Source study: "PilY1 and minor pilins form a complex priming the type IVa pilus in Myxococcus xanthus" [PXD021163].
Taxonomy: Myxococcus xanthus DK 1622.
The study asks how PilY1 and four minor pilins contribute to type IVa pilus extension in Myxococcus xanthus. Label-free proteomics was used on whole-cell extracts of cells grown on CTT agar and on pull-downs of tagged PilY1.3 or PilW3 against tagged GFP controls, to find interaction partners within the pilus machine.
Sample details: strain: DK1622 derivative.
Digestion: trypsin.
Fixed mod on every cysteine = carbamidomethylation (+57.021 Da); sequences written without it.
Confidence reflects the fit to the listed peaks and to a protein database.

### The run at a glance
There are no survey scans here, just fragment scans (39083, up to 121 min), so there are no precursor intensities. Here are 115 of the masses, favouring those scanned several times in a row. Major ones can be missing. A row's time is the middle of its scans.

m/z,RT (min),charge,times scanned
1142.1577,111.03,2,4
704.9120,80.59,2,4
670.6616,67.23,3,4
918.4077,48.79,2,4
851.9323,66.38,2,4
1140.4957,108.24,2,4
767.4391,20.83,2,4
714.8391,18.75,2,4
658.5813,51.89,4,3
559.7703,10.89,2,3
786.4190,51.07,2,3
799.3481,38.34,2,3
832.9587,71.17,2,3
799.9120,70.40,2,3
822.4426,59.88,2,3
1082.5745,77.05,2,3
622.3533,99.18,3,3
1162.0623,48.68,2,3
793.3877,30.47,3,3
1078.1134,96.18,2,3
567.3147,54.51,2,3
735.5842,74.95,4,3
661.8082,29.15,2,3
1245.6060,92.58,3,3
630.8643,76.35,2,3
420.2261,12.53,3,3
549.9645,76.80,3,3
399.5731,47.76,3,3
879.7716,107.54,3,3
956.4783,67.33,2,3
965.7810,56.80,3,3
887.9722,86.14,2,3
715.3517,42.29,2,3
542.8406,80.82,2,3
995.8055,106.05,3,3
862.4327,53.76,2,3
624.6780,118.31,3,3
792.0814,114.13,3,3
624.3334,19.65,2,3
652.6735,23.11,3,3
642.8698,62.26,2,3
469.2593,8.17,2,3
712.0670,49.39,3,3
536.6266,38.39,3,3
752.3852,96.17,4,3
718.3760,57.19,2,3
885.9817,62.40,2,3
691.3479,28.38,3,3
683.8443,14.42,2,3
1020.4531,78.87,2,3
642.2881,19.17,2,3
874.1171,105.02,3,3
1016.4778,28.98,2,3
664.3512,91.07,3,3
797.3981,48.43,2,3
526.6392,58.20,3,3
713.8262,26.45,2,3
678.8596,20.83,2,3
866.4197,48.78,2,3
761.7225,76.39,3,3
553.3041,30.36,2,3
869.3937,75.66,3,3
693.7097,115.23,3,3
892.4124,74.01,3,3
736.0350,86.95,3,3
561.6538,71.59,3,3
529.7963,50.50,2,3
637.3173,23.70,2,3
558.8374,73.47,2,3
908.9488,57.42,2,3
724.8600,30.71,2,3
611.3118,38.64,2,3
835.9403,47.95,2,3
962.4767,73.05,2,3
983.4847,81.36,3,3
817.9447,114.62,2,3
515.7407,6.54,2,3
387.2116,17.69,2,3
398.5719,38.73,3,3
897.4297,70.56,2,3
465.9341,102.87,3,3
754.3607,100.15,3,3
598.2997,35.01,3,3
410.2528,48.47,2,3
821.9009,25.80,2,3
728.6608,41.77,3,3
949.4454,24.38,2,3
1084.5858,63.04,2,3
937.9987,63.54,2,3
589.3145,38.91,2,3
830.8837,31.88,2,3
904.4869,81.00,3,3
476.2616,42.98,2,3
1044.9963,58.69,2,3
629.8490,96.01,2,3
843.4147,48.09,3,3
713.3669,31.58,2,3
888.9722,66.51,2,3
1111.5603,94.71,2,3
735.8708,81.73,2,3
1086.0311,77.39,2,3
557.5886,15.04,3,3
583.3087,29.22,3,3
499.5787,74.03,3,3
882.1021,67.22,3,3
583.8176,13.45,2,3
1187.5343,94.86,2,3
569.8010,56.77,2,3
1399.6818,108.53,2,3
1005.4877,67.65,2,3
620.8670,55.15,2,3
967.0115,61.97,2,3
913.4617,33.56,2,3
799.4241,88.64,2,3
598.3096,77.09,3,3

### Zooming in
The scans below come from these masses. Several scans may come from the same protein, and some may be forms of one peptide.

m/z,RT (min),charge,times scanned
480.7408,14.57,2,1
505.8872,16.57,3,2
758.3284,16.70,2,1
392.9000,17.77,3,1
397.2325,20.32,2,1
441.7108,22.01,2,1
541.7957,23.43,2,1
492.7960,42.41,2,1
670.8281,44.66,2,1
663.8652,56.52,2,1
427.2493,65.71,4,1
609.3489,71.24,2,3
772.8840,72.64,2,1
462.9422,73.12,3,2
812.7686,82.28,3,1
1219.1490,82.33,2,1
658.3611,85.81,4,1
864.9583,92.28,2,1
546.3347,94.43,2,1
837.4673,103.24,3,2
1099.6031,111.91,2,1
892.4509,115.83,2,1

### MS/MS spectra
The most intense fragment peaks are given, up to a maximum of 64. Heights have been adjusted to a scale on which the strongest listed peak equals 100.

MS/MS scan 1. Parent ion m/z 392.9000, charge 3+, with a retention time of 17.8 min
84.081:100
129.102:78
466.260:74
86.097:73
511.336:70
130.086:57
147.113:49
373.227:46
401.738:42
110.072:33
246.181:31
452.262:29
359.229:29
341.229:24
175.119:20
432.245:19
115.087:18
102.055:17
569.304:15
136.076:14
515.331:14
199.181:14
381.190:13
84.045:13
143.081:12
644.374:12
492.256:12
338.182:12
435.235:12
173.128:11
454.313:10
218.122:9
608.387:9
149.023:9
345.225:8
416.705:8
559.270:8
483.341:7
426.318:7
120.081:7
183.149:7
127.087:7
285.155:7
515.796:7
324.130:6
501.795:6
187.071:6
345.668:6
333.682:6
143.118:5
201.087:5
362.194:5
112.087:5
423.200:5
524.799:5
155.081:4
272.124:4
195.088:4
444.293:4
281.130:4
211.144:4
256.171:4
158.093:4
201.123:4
What each peak is: y1 +K (147.113) | y2 +V (246.181) | y4 +GE (432.245) | y5 +H (569.304) | y5++ (285.155) | y6++ +P (333.682) | y7++ +G (362.194) | b3 +RLA (341.229) | b4 +L (454.313) | b5 +G (511.336) | b5++ (256.171) | b6 +P (608.387) | b7++ +H (373.227) | b8++ +G (401.738) | b9++ +E (466.260) | b10++ +V (515.796) | y1-H2O (129.102) | y1-NH3 (130.086) | y10-H2O++ (501.795) | b2-NH3++ (127.087) | a4 (426.318) | a5 (483.341) | GP internal (155.081) | GE internal (187.071) | HG internal (195.088) | HGE internal (324.130) | HGEV internal (423.200) | imm E-H2O (84.045) | imm K-NH3 (84.081) | imm L/I (86.097) | imm E (102.055) | imm H (110.072) | imm R-NH3 (112.087)
Assignment: RLALGPHGEVK
Probability: 99%
Other contenders: none close
Source protein: Serine/threonine protein kinase (MXAN_1892, Q1DB36)

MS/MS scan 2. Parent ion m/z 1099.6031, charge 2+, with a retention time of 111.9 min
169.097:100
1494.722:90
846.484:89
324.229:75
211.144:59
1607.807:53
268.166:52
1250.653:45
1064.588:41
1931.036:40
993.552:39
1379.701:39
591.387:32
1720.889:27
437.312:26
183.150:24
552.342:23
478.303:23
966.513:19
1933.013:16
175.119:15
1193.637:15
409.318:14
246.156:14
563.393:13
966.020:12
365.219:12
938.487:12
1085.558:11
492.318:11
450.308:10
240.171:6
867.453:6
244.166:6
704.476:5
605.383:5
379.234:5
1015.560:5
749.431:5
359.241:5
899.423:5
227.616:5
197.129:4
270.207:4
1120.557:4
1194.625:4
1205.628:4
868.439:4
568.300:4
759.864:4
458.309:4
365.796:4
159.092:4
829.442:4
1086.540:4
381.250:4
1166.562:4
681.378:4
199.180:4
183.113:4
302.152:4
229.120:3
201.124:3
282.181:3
What each peak is: y1 +R (175.119) | y2 +A (246.156) | y3 +I (359.241) | y4 +V (458.309) | y5 +F (605.383) | y7 +GS (749.431) | y8 +P (846.484) | y9 +F (993.552) | y10 +A (1064.588) | y11 +E (1193.637) | y12 +G (1250.653) | y13 +E (1379.701) | y14 +D (1494.722) | y15 +I (1607.807) | y16 +L (1720.889) | y18 +PL (1931.036) | y18++ (966.020) | y19++ +V (1015.560) | b2 +PA (169.097) | b3 +V (268.166) | b4 +P (365.219) | b5 +L (478.303) | b6 +L (591.387) | b7 +I (704.476) | a3 (240.171) | a5 (450.308) | a6 (563.393) | PL-CO internal (183.150) | VP internal (197.129) | ID-CO internal (201.124) | PL internal (211.144) | ID internal (229.120) | FPG internal (302.152) | PLL internal (324.229) | AVPL internal (381.250) | PLLI internal (437.312) | PLLID internal (552.342) | PLLIDE internal (681.378) | y18++ isotope (966.513)
Assignment: PAVPLLIDEGEAFPGSFVIAR
Probability: 99%
Other contenders: none close
Source protein: GST N-terminal domain-containing protein (MXAN_6790, Q1CXG6)

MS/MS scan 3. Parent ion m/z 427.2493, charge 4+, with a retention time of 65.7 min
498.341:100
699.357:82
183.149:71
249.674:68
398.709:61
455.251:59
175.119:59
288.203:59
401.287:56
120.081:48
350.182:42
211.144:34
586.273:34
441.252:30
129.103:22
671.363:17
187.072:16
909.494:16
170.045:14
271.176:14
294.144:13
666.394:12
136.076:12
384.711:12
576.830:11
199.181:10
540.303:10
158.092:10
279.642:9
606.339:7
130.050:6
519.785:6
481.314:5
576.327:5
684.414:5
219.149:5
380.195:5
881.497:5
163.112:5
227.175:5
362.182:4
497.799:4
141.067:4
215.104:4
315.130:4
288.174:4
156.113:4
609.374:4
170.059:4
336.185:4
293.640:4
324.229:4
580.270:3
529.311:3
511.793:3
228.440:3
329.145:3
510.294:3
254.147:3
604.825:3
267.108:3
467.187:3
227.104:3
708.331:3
What each peak is: y1 +R (175.119) | y2 +L (288.203) | y3 +L (401.287) | y4 +P (498.341) | y4++ (249.674) | b4 (586.273) | b4++ (293.640) | b5 +L (699.357) | b5++ (350.182) | b6++ +P (398.709) | b7 +L (909.494) | b7++ (455.251) | b8++ +I (511.793) | b9++ +G (540.303) | b10++ +E (604.825) | y1-NH3 (158.092) | y2-NH3 (271.176) | y4-NH3 (481.314) | y5-H2O (609.374) | y6-H2O (666.394) | a5 (671.363) | a7 (881.497) | LP-CO internal (183.149) | GE internal (187.072) | LI-CO internal (199.181) | LP internal (211.144) | EP internal (227.104) | LI internal (227.175) | EH internal (267.108) | LPL internal (324.229) | EHL-H2O internal (362.182) | EHL internal (380.195) | PLIGE internal (510.294) | imm Y (136.076)
Assignment: YREHLPLIGEPLLR
Probability: 99%
Other contenders: none close
Source protein: GST N-terminal domain-containing protein (MXAN_6790, Q1CXG6)

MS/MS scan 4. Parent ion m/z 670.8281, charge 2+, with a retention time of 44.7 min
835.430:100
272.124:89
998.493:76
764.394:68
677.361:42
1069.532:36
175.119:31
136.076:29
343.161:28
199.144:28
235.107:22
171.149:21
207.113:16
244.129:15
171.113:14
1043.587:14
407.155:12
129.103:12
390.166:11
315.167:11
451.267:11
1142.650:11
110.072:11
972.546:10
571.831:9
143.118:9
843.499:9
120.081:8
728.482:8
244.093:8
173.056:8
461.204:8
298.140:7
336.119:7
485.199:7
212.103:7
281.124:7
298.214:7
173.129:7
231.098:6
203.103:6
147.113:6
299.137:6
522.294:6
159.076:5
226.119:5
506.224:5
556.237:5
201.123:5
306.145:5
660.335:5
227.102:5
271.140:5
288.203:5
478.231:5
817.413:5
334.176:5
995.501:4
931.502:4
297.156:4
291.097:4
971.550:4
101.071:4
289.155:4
What each peak is: y1 +R (175.119) | y2 +L (288.203) | y3 +Y (451.267) | y5 +PE (677.361) | y6 +S (764.394) | y7 +A (835.430) | y8 +Y (998.493) | y9 +A (1069.532) | b2 +GD (173.056) | b3 +V (272.124) | b4 +A (343.161) | b5 +Y (506.224) | y5-NH3 (660.335) | y7-H2O (817.413) | a3 (244.129) | a4 (315.167) | a5 (478.231) | VA-CO internal (143.118) | AS internal (159.076) | VA internal (171.113) | AY-CO internal (207.113) | PE internal (227.102) | AY internal (235.107) | AYA internal (306.145) | VAY internal (334.176) | PEY internal (390.166) | imm Y (136.076)
Assignment: GDVAYASPEYLR
Probability: 99%
Other contenders: none close
Source protein: Serine/threonine protein kinase (MXAN_1892, Q1DB36)

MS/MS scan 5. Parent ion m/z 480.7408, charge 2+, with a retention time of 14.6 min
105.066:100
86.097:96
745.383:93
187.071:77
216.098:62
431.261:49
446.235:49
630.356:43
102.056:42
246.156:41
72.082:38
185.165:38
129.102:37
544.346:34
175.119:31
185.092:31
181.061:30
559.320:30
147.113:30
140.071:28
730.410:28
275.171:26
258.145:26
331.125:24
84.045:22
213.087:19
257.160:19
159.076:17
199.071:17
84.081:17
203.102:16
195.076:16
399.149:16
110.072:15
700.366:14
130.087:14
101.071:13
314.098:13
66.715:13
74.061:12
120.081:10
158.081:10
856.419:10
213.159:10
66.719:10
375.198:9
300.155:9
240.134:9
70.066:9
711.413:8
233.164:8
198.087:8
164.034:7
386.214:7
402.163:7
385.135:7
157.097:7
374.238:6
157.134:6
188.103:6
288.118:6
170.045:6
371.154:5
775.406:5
What each peak is: y1 +R (175.119) | y2 +A (246.156) | y3 +E (375.198) | y4 +A (446.235) | y5 +L (559.320) | y6 +A (630.356) | y7 +D (745.383) | b2 +SQ (216.098) | b3 +D (331.125) | b4 +A (402.163) | y8-NH3 (856.419) | b2-H2O (198.087) | b2-NH3 (199.071) | b3-NH3 (314.098) | b4-NH3 (385.135) | a2 (188.103) | DAL internal (300.155) | imm E-H2O (84.045) | imm L/I (86.097) | imm Q (101.071) | imm E (102.056)
Assignment: SQDALAEAR
Probability: 90%
Other contenders: none close
Further peaks fit a co-eluting peptide: ETGELGVQK (2+, m/z 480.75): y1 (147.113) | y2 (275.171) | b3 (288.118) | y3 (374.238) | y4 (431.261) | y5 (544.346) | y7 (730.410)

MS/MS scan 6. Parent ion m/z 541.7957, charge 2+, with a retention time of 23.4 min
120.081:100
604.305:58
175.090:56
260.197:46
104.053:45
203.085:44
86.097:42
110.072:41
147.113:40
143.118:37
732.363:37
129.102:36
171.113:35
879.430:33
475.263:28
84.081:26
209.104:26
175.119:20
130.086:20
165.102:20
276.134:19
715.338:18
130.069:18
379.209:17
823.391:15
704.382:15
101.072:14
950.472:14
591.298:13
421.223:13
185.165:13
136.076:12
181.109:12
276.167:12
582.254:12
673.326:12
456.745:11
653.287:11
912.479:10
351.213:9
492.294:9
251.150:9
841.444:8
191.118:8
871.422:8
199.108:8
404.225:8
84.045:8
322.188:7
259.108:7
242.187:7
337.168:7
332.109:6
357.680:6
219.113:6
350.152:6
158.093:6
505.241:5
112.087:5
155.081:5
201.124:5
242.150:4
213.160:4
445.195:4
What each peak is: y1 +K (147.113) | y2 +L (260.197) | y5 +SED (591.298) | y6 +L (704.382) | y7 +H (841.444) | y7++ (421.223) | y8 +A (912.479) | y8++ (456.745) | b2 +AV (171.113) | b3 +A (242.150) | b4 +H (379.209) | b5 +L (492.294) | b8 +SED (823.391) | y1-H2O (129.102) | y1-NH3 (130.086) | y2-H2O (242.187) | a2 (143.118) | a4 (351.213) | AHL internal (322.188) | SED internal (332.109) | LSED internal (445.195) | imm E-H2O (84.045) | imm K-NH3 (84.081) | imm L/I (86.097) | imm H (110.072)
Assignment: AVAHLSEDLK
Probability: 99%
Other contenders: none close
Source protein: Serine/threonine protein kinase (MXAN_1892, Q1DB36)
Further peaks fit a co-eluting peptide: MAFQEAQTR (2+, m/z 541.26): y1 (175.119) | b2 (203.085) | y2 (276.167) | b3 (350.152) | y3 (404.225) | y4 (475.263) | y5 (604.305) | y6 (732.363) | y7 (879.430) | y8 (950.472)

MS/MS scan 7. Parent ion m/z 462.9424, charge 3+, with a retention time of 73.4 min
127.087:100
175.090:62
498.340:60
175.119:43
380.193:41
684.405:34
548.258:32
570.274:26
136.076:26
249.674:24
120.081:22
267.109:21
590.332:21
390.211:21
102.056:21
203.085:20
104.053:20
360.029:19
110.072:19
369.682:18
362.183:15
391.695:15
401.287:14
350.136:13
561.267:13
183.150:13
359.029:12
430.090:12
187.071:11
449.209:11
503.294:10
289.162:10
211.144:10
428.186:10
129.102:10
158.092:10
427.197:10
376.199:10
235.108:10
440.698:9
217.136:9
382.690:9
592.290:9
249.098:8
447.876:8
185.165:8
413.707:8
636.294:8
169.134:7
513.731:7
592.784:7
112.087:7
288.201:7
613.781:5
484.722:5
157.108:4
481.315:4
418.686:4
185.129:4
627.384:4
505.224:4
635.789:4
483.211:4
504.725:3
Against scan 3, this peptide measures about 319.16 Da lighter. Shared peaks include that scan's y1, y2, y3, y4 and y4++. Moved by the same mass: that scan's b4 to 267.109 (b2 here), b5 to 380.193 (b3 here), b7 to 590.332 (b5 here).
What each peak is: y1 +R (175.119) | y2 +L (288.201) | y3 +L (401.287) | y4 +P (498.340) | y4++ (249.674) | y5 +E (627.384) | y6 +G (684.405) | b2 +EH (267.109) | b3 +L (380.193) | b5 +PL (590.332) | y1-H2O (157.108) | y1-NH3 (158.092) | y4-NH3 (481.315) | b2-H2O (249.098) | b3-H2O (362.183) | a1 (102.056) | imm H (110.072) | imm R-NH3 (112.087)
Assignment: EHLPLIGEPLLR
Probability: 99%
Other contenders: none close
Source protein: GST N-terminal domain-containing protein (MXAN_6790, Q1CXG6)

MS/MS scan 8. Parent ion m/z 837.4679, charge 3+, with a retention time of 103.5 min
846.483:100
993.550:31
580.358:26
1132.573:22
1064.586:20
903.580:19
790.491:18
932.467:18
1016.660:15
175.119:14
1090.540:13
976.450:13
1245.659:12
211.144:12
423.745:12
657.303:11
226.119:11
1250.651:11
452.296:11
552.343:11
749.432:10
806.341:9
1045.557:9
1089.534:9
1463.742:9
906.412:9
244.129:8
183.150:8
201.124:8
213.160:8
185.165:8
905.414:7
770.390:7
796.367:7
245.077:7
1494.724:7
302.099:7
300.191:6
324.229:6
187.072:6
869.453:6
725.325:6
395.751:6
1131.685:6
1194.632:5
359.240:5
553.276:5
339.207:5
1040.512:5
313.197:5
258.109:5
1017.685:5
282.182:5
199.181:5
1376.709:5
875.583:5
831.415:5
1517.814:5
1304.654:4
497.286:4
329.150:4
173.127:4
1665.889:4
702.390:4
Relative to scan 2, this peptide measures about 312.19 Da heavier. The peaks in common include that scan's y1, y3, y7, y8, y9, y10, y12 and y14. Moved by the same mass: that scan's b3 to 580.358 (b6 here), b5 to 790.491 (b8 here), b6 to 903.580 (b9 here), b7 to 1016.660 (b10 here).
What each peak is: y1 +R (175.119) | y3 +IA (359.240) | y7 (749.432) | y8 +P (846.483) | y8++ (423.745) | y9 +F (993.550) | y9++ (497.286) | y10 +A (1064.586) | y12 +GE (1250.651) | y14 +DE (1494.724) | b3 +GVR (313.197) | b6 +PAV (580.358) | b7++ +P (339.207) | b8 +L (790.491) | b8++ (395.751) | b9 +L (903.580) | b9++ (452.296) | b10 +I (1016.660) | b11 +D (1131.685) | b15 (1517.814) | a9 (875.583) | PL-CO internal (183.150) | VI-CO internal (185.165) | EG internal (187.072) | PL internal (211.144) | VI internal (213.160) | DE internal (245.077) | GEA internal (258.109) | DEG internal (302.099) | PLL internal (324.229)
Assignment: GVRPAVPLLIDEGEAFPGSFVIAR
Probability: 99%
Other contenders: none close
Source protein: GST N-terminal domain-containing protein (MXAN_6790, Q1CXG6)

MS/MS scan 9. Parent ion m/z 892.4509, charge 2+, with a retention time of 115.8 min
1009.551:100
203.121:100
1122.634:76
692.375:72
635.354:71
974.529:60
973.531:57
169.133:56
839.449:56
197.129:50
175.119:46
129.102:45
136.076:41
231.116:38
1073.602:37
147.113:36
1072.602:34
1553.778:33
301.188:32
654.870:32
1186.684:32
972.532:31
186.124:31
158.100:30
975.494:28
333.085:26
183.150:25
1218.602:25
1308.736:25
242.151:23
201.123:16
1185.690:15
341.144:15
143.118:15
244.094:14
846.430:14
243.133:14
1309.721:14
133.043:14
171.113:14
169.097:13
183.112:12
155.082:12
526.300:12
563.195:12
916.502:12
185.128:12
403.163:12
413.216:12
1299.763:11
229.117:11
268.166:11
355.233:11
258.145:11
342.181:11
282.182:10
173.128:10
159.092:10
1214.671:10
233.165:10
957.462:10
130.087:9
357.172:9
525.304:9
What each peak is: y1 +K (147.113) | y5 (635.354) | y6 +G (692.375) | y7 +F (839.449) | y9 +GL (1009.551) | y10 +I (1122.634) | y14 (1553.778) | b2 +MV (231.116) | b4 +GD (403.163) | b5 +C (563.195) | y1-H2O (129.102) | y1-NH3 (130.087) | a2 (203.121) | GDC internal (333.085) | PPF internal (342.181) | imm C(cam) (133.043)
Assignment: MVGDCVIGLFGPPFFK
Probability: 99%
Other contenders: none close
Source protein: Adenylate and guanylate cyclase catalytic domain protein (MXAN_1273, Q1DCU3)

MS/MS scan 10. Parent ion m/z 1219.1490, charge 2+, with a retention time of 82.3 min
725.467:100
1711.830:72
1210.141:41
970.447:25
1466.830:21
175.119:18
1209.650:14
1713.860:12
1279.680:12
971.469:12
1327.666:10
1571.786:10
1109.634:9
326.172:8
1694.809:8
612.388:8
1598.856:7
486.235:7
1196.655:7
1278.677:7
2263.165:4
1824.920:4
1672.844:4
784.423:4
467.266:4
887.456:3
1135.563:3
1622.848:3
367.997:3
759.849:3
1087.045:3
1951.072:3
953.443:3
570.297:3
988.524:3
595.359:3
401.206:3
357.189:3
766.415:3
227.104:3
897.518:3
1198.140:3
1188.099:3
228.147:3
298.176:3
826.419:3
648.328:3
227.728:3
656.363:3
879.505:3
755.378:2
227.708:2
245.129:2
What each peak is: y1 +R (175.119) | y5 (612.388) | y6 +L (725.467) | y10 (1109.634) | y13 +PLF (1466.830) | y18 (1951.072) | b2 +RA (228.147) | b3 +E (357.189) | b4 +E (486.235) | b9 (970.447) | b12 +PLF (1327.666) | b16 (1711.830) | b17 +L (1824.920) | y5-NH3 (595.359) | y21-NH3 (2263.165) | b9-NH3 (953.443) | b16-NH3 (1694.809) | prec-H2O++ (1209.650) | prec-NH3++ (1210.141) | EP internal (227.104) | FP internal (245.129) | DLP internal (326.172) | ATDL internal (401.206)
Assignment: RAEELGQGEPLFPATDLPVIQR at M+1
Probability: 90%
Other contenders: none close
Source protein: GST N-terminal domain-containing protein (MXAN_6790, Q1CXG6)

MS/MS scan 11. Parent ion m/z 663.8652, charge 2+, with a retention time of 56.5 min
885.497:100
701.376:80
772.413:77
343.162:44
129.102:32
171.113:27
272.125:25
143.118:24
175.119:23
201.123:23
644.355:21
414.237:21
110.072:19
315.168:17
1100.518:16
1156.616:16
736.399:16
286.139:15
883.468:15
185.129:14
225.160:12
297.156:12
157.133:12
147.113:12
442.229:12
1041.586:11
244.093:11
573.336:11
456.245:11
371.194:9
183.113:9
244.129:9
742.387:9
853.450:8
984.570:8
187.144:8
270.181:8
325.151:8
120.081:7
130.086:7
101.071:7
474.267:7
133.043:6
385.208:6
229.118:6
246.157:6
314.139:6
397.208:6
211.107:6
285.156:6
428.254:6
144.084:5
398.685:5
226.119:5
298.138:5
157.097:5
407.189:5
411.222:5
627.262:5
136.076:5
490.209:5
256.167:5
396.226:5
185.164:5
What each peak is: y1 +R (175.119) | y5 (644.355) | y6 +G (701.376) | y7 +A (772.413) | y8 +L (885.497) | y9 +V (984.570) | y10 +G (1041.586) | y11 +D (1156.616) | b2 +VA (171.113) | b3 +D (286.139) | b4 +G (343.162) | b5 +V (442.229) | b4-H2O (325.151) | a2 (143.118) | a4 (315.168) | a5 (414.237) | GV-CO internal (129.102) | GV internal (157.097) | LA-CO internal (157.133) | LA internal (185.129) | AGP internal (226.119) | ADG internal (244.093) | GVL internal (270.181) | DGV internal (272.125) | DGVL internal (385.208) | imm C(cam) (133.043)
Assignment: VADGVLAGPCLVR
Probability: 99%
Other contenders: none close
Source protein: Serine/threonine protein kinase (MXAN_1892, Q1DB36)
Further peaks fit a co-eluting peptide: EVGCFYVEVAR (2+, m/z 664.82): b2 (229.118) | y2 (246.157) | y4 (474.267) | y5 (573.336) | y6 (736.399) | y7 (883.468) | y9 (1100.518)

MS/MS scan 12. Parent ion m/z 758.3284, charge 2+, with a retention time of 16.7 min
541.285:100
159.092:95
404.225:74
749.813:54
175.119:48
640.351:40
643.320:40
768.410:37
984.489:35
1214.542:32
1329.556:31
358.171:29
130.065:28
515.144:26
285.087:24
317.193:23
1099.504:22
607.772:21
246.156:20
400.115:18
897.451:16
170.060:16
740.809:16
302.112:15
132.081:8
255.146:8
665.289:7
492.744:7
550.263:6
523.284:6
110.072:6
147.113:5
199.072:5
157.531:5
What each peak is: y1 +R (175.119) | y2 +A (246.156) | y3 +A (317.193) | y4 +S (404.225) | y5 +H (541.285) | y6 +V (640.351) | y7 +Q (768.410) | y8 +E (897.451) | y9 +S (984.489) | y9++ (492.744) | y10 +D (1099.504) | y10++ (550.263) | y11 +D (1214.542) | y11++ (607.772) | y12 +D (1329.556) | y12++ (665.289) | b2 +WD (302.112) | prec-NH3++ (749.813) | imm H (110.072) | imm W (159.092)
Assignment: WDDDSEQVHSAAR
Probability: 99%
Other contenders: none close
Source protein: GST N-terminal domain-containing protein (MXAN_6790, Q1CXG6)

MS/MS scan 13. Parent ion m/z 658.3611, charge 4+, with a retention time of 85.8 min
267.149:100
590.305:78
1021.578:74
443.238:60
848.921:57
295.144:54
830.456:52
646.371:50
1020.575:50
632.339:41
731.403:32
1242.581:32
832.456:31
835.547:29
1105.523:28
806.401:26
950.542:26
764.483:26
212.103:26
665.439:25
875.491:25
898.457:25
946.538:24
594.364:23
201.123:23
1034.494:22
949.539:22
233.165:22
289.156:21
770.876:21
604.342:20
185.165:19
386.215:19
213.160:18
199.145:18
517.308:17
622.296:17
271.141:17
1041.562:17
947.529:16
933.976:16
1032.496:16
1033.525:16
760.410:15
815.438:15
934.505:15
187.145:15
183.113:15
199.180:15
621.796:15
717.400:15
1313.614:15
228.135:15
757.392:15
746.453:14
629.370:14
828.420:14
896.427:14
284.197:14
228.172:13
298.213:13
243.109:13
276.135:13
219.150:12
What each peak is: y3 +PNR (386.215) | y4 +G (443.238) | y5 +F (590.305) | y7 +GL (760.410) | y9 +NC (1034.494) | y10 +A (1105.523) | y11 +H (1242.581) | y11++ (621.796) | y12 +A (1313.614) | y14++ +NL (770.876) | y16++ +GV (848.921) | y17++ +V (898.457) | y18++ +A (933.976) | b2 +VK (228.172) | b7 (665.439) | b9 +VA (835.547) | b13-NH3++ (594.364) | GLG internal (228.135) | GVN internal (271.141) | y11++ isotope (622.296)
Assignment: VKLPGLGVAVGVNLAHANCGLFGPNR
Probability: 90%
Other contenders: none close
Source protein: Adenylate and guanylate cyclase catalytic domain protein (MXAN_1273, Q1DCU3)
Further peaks fit a co-eluting peptide: VVVLEWTNPECPFVQR (3+, m/z 658.34): b2 (199.145) | b3 (298.213) | y5 (646.371) | y6 (806.401) | y8 (1032.496)

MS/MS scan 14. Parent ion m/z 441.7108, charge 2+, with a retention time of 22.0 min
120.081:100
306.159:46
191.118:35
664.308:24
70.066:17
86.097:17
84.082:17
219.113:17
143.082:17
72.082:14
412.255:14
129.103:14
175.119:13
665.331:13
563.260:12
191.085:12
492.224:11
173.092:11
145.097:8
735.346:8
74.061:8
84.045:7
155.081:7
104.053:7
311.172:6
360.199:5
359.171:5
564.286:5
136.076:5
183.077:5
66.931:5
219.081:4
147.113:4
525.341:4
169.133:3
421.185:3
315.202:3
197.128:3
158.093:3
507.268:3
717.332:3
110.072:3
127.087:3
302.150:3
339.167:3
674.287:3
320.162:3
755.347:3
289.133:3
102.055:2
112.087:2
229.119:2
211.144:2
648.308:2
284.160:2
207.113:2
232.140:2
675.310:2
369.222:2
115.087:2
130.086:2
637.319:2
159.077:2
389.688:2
What each peak is: y1 +R (175.119) | y2 +M (306.159) | y3 +D (421.185) | y4 +A (492.224) | y5 +A (563.260) | y6 +T (664.308) | y7 +A (735.346) | b2 +FA (219.113) | b3 +T (320.162) | y1-NH3 (158.093) | y2-NH3 (289.133) | y7-H2O (717.332) | y7-H2O++ (359.171) | b3-H2O (302.150) | a2 (191.118) | AA-CO internal (115.087) | AA internal (143.082) | AT-CO internal (145.097) | AT-H2O internal (155.081) | AT internal (173.092) | imm T (74.061) | imm M (104.053) | imm R-NH3 (112.087) | imm F (120.081)
Assignment: FATAADMR
Probability: 99%
Other contenders: none close
Source protein: Serine/threonine protein kinase (MXAN_1892, Q1DB36)

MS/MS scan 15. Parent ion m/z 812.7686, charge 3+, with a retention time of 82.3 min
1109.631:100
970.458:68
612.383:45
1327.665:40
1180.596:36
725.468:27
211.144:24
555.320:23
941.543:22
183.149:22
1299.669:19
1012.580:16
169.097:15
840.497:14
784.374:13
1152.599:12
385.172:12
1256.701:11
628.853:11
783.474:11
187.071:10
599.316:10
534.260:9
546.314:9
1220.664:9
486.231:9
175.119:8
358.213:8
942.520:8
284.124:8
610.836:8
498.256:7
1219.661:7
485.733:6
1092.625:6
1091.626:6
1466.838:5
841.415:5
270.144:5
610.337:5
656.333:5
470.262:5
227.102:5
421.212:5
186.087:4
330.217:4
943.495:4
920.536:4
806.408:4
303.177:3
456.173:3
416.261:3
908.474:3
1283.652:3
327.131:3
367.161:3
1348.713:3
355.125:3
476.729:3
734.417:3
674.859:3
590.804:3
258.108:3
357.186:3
What each peak is: y1 +R (175.119) | y2 +Q (303.177) | y3 +I (416.261) | y5 +PV (612.383) | y6 +L (725.468) | y7 +D (840.497) | y8 +T (941.543) | y9 +A (1012.580) | y10 +P (1109.631) | y10++ (555.320) | y11 +F (1256.701) | y11++ (628.853) | y13 +PL (1466.838) | b3 +RAE (357.186) | b4 +E (486.231) | b5 +L (599.316) | b6 +G (656.333) | b8 +QG (841.415) | b8++ (421.212) | b9 +E (970.458) | b9++ (485.733) | b10++ +P (534.260) | b11 +L (1180.596) | b11++ (590.804) | b12 +F (1327.665) | y10-H2O (1091.626) | y10-H2O++ (546.314) | b9-H2O++ (476.729) | a11 (1152.599) | a12 (1299.669) | PA internal (169.097) | PL-CO internal (183.149) | GQ internal (186.087) | GE internal (187.071) | PL internal (211.144) | EP internal (227.102) | PAT internal (270.144) | GEP internal (284.124) | PLF internal (358.213) | PATD internal (385.172) | PATDL internal (498.256) | y10-H2O isotope (1092.625)
Assignment: RAEELGQGEPLFPATDLPVIQR
Probability: 99%
Other contenders: none close
Source protein: GST N-terminal domain-containing protein (MXAN_6790, Q1CXG6)

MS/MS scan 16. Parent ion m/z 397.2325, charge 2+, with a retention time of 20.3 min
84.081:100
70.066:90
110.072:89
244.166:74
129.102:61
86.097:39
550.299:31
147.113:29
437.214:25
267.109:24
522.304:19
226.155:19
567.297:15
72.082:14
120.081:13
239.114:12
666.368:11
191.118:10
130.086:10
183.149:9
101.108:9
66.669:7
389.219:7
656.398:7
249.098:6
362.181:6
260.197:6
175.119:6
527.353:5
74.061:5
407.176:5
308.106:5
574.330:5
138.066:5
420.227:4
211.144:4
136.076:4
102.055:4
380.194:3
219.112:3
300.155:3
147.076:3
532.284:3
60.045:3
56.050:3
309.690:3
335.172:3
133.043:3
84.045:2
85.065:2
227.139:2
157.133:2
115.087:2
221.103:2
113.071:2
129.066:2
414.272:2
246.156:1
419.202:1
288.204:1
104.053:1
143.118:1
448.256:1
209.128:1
What each peak is: y1 +K (147.113) | y2 +P (244.166) | y4 +GL (414.272) | y5 +L (527.353) | y6 +E (656.398) | b2 +HE (267.109) | b3 +L (380.194) | b4 +G (437.214) | b4++ (219.112) | b5 +L (550.299) | y1-H2O (129.102) | y1-NH3 (130.086) | y2-H2O (226.155) | y2-NH3 (227.139) | b2-H2O (249.098) | b3-H2O (362.181) | b4-H2O (419.202) | b5-H2O (532.284) | a2 (239.114) | a5 (522.304) | LP-CO internal (183.149) | LP internal (211.144) | ELG internal (300.155) | imm P (70.066) | imm E-H2O (84.045) | imm K-NH3 (84.081) | imm L/I (86.097) | imm K (101.108) | imm E (102.055) | imm H (110.072)
Assignment: HELGLPK
Probability: 99%
Other contenders: none close
Source protein: Serine/threonine protein kinase (MXAN_1892, Q1DB36)

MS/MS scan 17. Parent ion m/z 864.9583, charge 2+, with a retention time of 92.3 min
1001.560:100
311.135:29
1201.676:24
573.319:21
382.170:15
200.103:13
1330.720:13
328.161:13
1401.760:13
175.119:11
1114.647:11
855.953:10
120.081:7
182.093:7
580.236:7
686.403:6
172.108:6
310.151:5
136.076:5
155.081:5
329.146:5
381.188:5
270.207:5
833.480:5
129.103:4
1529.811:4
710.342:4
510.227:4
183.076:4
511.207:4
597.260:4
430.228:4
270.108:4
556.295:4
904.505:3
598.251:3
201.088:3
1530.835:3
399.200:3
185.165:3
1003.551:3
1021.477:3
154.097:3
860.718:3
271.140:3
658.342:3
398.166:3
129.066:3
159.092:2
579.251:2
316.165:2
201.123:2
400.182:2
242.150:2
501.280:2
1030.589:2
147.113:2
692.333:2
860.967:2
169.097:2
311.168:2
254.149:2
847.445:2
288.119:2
What each peak is: y1 +R (175.119) | y5 (573.319) | y6 +L (686.403) | y8 +AF (904.505) | y9 +P (1001.560) | y9++ (501.280) | y10 +L (1114.647) | y11 +S (1201.676) | y12 +E (1330.720) | y13 +A (1401.760) | y14 +Q (1529.811) | b2 +QA (200.103) | b3 +Q (328.161) | b4 +A (399.200) | y5-NH3 (556.295) | b2-H2O (182.093) | b2-NH3 (183.076) | b3-H2O (310.151) | b3-NH3 (311.135) | b4-H2O (381.188) | b4-NH3 (382.170) | b5-H2O (510.227) | b6-H2O (597.260) | b6-NH3 (598.251) | b7-H2O (710.342) | a2 (172.108) | prec-H2O++ (855.953) | PA internal (169.097) | AE internal (201.088) | SL internal (201.123) | AES-H2O internal (270.108) | AQA internal (271.140) | AES internal (288.119) | PAF internal (316.165) | QAE internal (329.146) | AQAE internal (400.182) | imm F (120.081)
Assignment: QAQAESLPAFLPMGLR
Probability: 99%
Other contenders: none close
Source protein: GST N-terminal domain-containing protein (MXAN_6790, Q1CXG6)

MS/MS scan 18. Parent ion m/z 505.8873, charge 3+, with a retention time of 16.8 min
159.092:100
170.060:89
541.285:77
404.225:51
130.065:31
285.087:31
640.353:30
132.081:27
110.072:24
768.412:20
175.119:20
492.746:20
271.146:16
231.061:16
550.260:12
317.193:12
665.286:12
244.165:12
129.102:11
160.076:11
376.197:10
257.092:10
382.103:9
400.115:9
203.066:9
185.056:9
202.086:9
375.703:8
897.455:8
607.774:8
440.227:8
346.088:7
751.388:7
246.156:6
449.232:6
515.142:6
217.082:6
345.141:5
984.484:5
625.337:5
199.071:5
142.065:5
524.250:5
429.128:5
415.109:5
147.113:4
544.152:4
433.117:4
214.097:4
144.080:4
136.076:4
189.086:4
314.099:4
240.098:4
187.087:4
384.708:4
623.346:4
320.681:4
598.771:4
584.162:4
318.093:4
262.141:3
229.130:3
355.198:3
Same neutral mass as scan 12, in a different charge state and at about the same time. Shared peaks include that scan's y6, y7, y8, y9, y9++, y10++, y11++ and y12++.
What each peak is: y1 +R (175.119) | y2 +A (246.156) | y3 +A (317.193) | y4 +S (404.225) | y5 +H (541.285) | y5++ (271.146) | y6 +V (640.353) | y6++ (320.681) | y7 +Q (768.412) | y7++ (384.708) | y8 +E (897.455) | y8++ (449.232) | y9 +S (984.484) | y9++ (492.746) | y10++ +D (550.260) | y11++ +D (607.774) | y12++ +D (665.286) | y2-NH3 (229.130) | y5-H2O++ (262.141) | y7-NH3 (751.388) | y7-H2O++ (375.703) | y7-NH3++ (376.197) | y8-H2O++ (440.227) | y11-H2O++ (598.771) | DS-H2O internal (185.056) | SE-CO internal (189.086) | SE-H2O internal (199.071) | DS internal (203.066) | SE internal (217.082) | DD internal (231.061) | DDS internal (318.093) | SEQ internal (345.141) | DDD internal (346.088) | DDDS internal (433.117) | imm H (110.072) | imm W (159.092)
Assignment: WDDDSEQVHSAAR
Probability: 99%
Other contenders: none close
Source protein: GST N-terminal domain-containing protein (MXAN_6790, Q1CXG6)

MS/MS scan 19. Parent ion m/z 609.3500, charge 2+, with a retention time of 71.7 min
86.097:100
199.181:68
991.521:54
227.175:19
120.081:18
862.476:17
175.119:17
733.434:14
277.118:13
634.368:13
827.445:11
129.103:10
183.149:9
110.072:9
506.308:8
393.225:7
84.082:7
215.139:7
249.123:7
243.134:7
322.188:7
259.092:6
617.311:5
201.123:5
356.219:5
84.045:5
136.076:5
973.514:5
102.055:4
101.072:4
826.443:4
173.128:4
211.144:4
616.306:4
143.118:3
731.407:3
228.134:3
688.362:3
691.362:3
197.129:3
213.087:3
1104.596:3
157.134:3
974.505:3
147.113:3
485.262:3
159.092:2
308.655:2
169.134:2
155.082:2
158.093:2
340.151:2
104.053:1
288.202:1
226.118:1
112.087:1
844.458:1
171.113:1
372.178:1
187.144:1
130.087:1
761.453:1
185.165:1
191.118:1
What each peak is: y1 +R (175.119) | y2 +F (322.188) | y3 +A (393.225) | y4 +L (506.308) | y5 +Q (634.368) | y6 +V (733.434) | y7 +E (862.476) | y8 +E (991.521) | y9 +I (1104.596) | b2 +LI (227.175) | b3 +E (356.219) | b4 +E (485.262) | y1-NH3 (158.093) | y8-H2O (973.514) | a2 (199.181) | IE-CO internal (215.139) | VQ internal (228.134) | IE internal (243.134) | EE internal (259.092) | IEE internal (372.178) | imm E-H2O (84.045) | imm L/I (86.097) | imm Q (101.072) | imm E (102.055) | imm R-NH3 (112.087) | imm F (120.081)
Assignment: LIEEVQLAFR
Probability: 99%
Other contenders: none close
Source protein: Serine/threonine protein kinase (MXAN_1892, Q1DB36)

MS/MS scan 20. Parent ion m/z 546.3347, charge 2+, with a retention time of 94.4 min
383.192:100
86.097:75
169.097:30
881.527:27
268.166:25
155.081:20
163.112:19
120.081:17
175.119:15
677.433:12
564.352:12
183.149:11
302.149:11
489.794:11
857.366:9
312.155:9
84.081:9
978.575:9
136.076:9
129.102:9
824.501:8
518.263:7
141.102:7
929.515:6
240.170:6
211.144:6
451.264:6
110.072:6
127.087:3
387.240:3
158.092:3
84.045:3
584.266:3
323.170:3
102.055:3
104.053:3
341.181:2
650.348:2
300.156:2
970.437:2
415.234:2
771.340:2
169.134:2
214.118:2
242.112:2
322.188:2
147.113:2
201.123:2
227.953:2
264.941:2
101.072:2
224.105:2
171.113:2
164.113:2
What each peak is: y1 +R (175.119) | y3 +LY (451.264) | y4 +L (564.352) | y5 +L (677.433) | y6 +F (824.501) | y7 +G (881.527) | y8 +P (978.575) | y8++ (489.794) | b2 +LP (211.144) | b3 +G (268.166) | b4 +F (415.234) | y1-NH3 (158.092) | a2 (183.149) | a3 (240.170) | a4 (387.240) | PG-CO internal (127.087) | PG internal (155.081) | PGF internal (302.149) | imm L/I (86.097) | imm F (120.081) | imm Y (136.076)
Assignment: LPGFLLLYR
Probability: 99%
Other contenders: none close
Source protein: Adenylate and guanylate cyclase catalytic domain protein (MXAN_1273, Q1DCU3)

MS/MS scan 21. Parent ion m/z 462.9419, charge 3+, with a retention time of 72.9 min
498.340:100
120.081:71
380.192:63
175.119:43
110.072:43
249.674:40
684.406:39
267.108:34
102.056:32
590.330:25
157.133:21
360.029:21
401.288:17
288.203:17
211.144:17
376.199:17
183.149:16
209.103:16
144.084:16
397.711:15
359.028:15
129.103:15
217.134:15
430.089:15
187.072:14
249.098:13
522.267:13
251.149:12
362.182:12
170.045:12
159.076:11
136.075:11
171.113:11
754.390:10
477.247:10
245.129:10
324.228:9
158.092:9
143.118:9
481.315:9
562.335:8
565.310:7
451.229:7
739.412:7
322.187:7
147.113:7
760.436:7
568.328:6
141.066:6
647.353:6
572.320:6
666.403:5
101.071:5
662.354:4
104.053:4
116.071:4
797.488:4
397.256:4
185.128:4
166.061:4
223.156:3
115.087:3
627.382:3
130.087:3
Same precursor as scan 7. Shared peaks include that scan's b5, y1, y2, y3, y4, y4++, y5 and y6.
What each peak is: y1 +R (175.119) | y2 +L (288.203) | y3 +L (401.288) | y4 +P (498.340) | y4++ (249.674) | y5 +E (627.382) | y6 +G (684.406) | y7 +I (797.488) | b2 +EH (267.108) | b3 +L (380.192) | b4 +P (477.247) | b5 +L (590.330) | b7 +IG (760.436) | y1-NH3 (158.092) | y4-NH3 (481.315) | b2-H2O (249.098) | b3-H2O (362.182) | b5-H2O (572.320) | a1 (102.056) | a5 (562.335) | IG-CO internal (143.118) | GE-CO internal (159.076) | IG internal (171.113) | LP-CO internal (183.149) | GE internal (187.072) | LP internal (211.144) | HL-CO internal (223.156) | HL internal (251.149) | LPL internal (324.228) | imm H (110.072)
Assignment: EHLPLIGEPLLR
Probability: 99%
Other contenders: none close
Source protein: GST N-terminal domain-containing protein (MXAN_6790, Q1CXG6)

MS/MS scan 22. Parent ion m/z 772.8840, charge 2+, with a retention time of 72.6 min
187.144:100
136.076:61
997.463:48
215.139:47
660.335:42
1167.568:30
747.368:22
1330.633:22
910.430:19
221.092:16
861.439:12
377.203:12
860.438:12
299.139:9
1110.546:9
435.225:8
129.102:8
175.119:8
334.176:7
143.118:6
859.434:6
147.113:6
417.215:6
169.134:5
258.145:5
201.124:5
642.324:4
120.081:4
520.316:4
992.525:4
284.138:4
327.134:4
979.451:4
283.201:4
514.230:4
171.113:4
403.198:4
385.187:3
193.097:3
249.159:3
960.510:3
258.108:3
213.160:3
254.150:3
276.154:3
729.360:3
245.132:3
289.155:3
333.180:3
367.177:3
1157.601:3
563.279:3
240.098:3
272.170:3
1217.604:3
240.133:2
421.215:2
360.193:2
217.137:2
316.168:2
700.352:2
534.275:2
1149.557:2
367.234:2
What each peak is: y1 +K (147.113) | y2 +E (276.154) | y3 +T (377.203) | y4 +W (563.279) | y5 +P (660.335) | y6 +S (747.368) | y7 +Y (910.430) | y8 +S (997.463) | y9 +L (1110.546) | y10 +G (1167.568) | y11 +Y (1330.633) | b2 +TL (215.139) | b4 +YG (435.225) | y1-H2O (129.102) | y2-H2O (258.145) | y5-H2O (642.324) | y6-H2O (729.360) | y8-H2O (979.451) | y10-H2O (1149.557) | b3-H2O (360.193) | b4-H2O (417.215) | a2 (187.144) | GL-CO internal (143.118) | GL internal (171.113) | YG-CO internal (193.097) | LS internal (201.124) | YG internal (221.092) | PW internal (284.138) | LYG internal (334.176) | PWT-H2O internal (367.177) | PWT internal (385.187) | PWTE internal (514.230) | imm Y (136.076)
Assignment: TLYGLSYSPWTEK
Probability: 99%
Other contenders: none close
Source protein: GST N-terminal domain-containing protein (MXAN_6790, Q1CXG6)

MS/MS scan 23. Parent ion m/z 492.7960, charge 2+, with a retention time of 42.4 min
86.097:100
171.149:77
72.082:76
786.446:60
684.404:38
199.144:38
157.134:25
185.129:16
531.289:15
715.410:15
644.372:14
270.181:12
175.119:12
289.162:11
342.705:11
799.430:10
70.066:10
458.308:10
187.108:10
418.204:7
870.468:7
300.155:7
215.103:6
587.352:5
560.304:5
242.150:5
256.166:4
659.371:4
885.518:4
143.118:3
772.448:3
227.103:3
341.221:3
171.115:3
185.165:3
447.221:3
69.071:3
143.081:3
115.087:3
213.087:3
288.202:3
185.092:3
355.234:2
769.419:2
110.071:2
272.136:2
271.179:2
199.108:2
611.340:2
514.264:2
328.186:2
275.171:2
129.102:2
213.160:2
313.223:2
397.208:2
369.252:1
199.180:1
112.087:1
What each peak is: y1 +R (175.119) | y2 +N (289.162) | y3 +E (418.204) | y4 +L (531.289) | y5 +L (644.372) | y6 +A (715.410) | y7 +A (786.446) | y8 +V (885.518) | b2 +VV (199.144) | b3 +A (270.181) | b4 +A (341.221) | y2-NH3 (272.136) | y4-NH3 (514.264) | y7-NH3 (769.419) | a2 (171.149) | a4 (313.223) | AA-CO internal (115.087) | AA internal (143.081) | VA-CO internal (143.118) | AL-CO internal (157.134) | VA internal (171.115) | AL internal (185.129) | VAA internal (242.150) | AAL internal (256.166) | VAAL internal (355.234) | AALL internal (369.252) | imm V (72.082) | imm L/I (86.097) | imm R-NH3 (112.087)
Assignment: VVAALLENR
Probability: 99%
Other contenders: none close
Source protein: GST N-terminal domain-containing protein (MXAN_6790, Q1CXG6)
Further peaks fit a co-eluting peptide: DVLVIGDGAK (2+, m/z 493.78): b2 (215.103) | y3 (275.171) | b3 (328.186) | y5 (447.221) | y6 (560.304) | y7 (659.371)

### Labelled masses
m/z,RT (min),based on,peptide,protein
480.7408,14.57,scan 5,SQDALAEAR,-
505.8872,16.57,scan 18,WDDDSEQVHSAAR,GST N-terminal domain-containing protein (Q1CXG6)
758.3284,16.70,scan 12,WDDDSEQVHSAAR,GST N-terminal domain-containing protein (Q1CXG6)
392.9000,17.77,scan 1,RLALGPHGEVK,Serine/threonine protein kinase (Q1DB36)
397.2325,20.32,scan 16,HELGLPK,Serine/threonine protein kinase (Q1DB36)
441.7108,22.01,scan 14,FATAADMR,Serine/threonine protein kinase (Q1DB36)
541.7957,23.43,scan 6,AVAHLSEDLK,Serine/threonine protein kinase (Q1DB36)
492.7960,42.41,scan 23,VVAALLENR,GST N-terminal domain-containing protein (Q1CXG6)
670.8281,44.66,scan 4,GDVAYASPEYLR,Serine/threonine protein kinase (Q1DB36)
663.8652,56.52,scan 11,VADGVLAGPCLVR,Serine/threonine protein kinase (Q1DB36)
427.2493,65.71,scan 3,YREHLPLIGEPLLR,GST N-terminal domain-containing protein (Q1CXG6)
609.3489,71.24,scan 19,LIEEVQLAFR,Serine/threonine protein kinase (Q1DB36)
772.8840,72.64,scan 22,TLYGLSYSPWTEK,GST N-terminal domain-containing protein (Q1CXG6)
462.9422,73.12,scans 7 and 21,EHLPLIGEPLLR,GST N-terminal domain-containing protein (Q1CXG6)
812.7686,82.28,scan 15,RAEELGQGEPLFPATDLPVIQR,GST N-terminal domain-containing protein (Q1CXG6)
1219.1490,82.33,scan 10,RAEELGQGEPLFPATDLPVIQR at M+1,GST N-terminal domain-containing protein (Q1CXG6)
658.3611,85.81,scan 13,VKLPGLGVAVGVNLAHANCGLFGPNR,Adenylate and guanylate cyclase catalytic domain protein (Q1DCU3)
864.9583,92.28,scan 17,QAQAESLPAFLPMGLR,GST N-terminal domain-containing protein (Q1CXG6)
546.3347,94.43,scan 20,LPGFLLLYR,Adenylate and guanylate cyclase catalytic domain protein (Q1DCU3)
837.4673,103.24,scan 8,GVRPAVPLLIDEGEAFPGSFVIAR,GST N-terminal domain-containing protein (Q1CXG6)
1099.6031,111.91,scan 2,PAVPLLIDEGEAFPGSFVIAR,GST N-terminal domain-containing protein (Q1CXG6)
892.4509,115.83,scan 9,MVGDCVIGLFGPPFFK,Adenylate and guanylate cyclase catalytic domain protein (Q1DCU3)

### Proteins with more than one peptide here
- Scans 1, 4, 6, 11, 14, 16 and 19: 7 peptides of Serine/threonine protein kinase (MXAN_1892, Q1DB36). These scans cover residues 60-72, 86-95, 183-193, 217-228, 298-307, 322-329 and 382-388 of its 390 residues.
- Scans 2, 3, 7, 8, 10, 12, 15, 17, 18, 21, 22 and 23: 9 peptides of GST N-terminal domain-containing protein (MXAN_6790, Q1CXG6). These scans cover residues 15-27, 41-54, 60-118 and 121-145 of its 256 residues.
- Scans 9, 13 and 20: 3 peptides of Adenylate and guanylate cyclase catalytic domain protein (MXAN_1273, Q1DCU3). These scans cover residues 184-192, 382-397 and 434-459 of its 531 residues.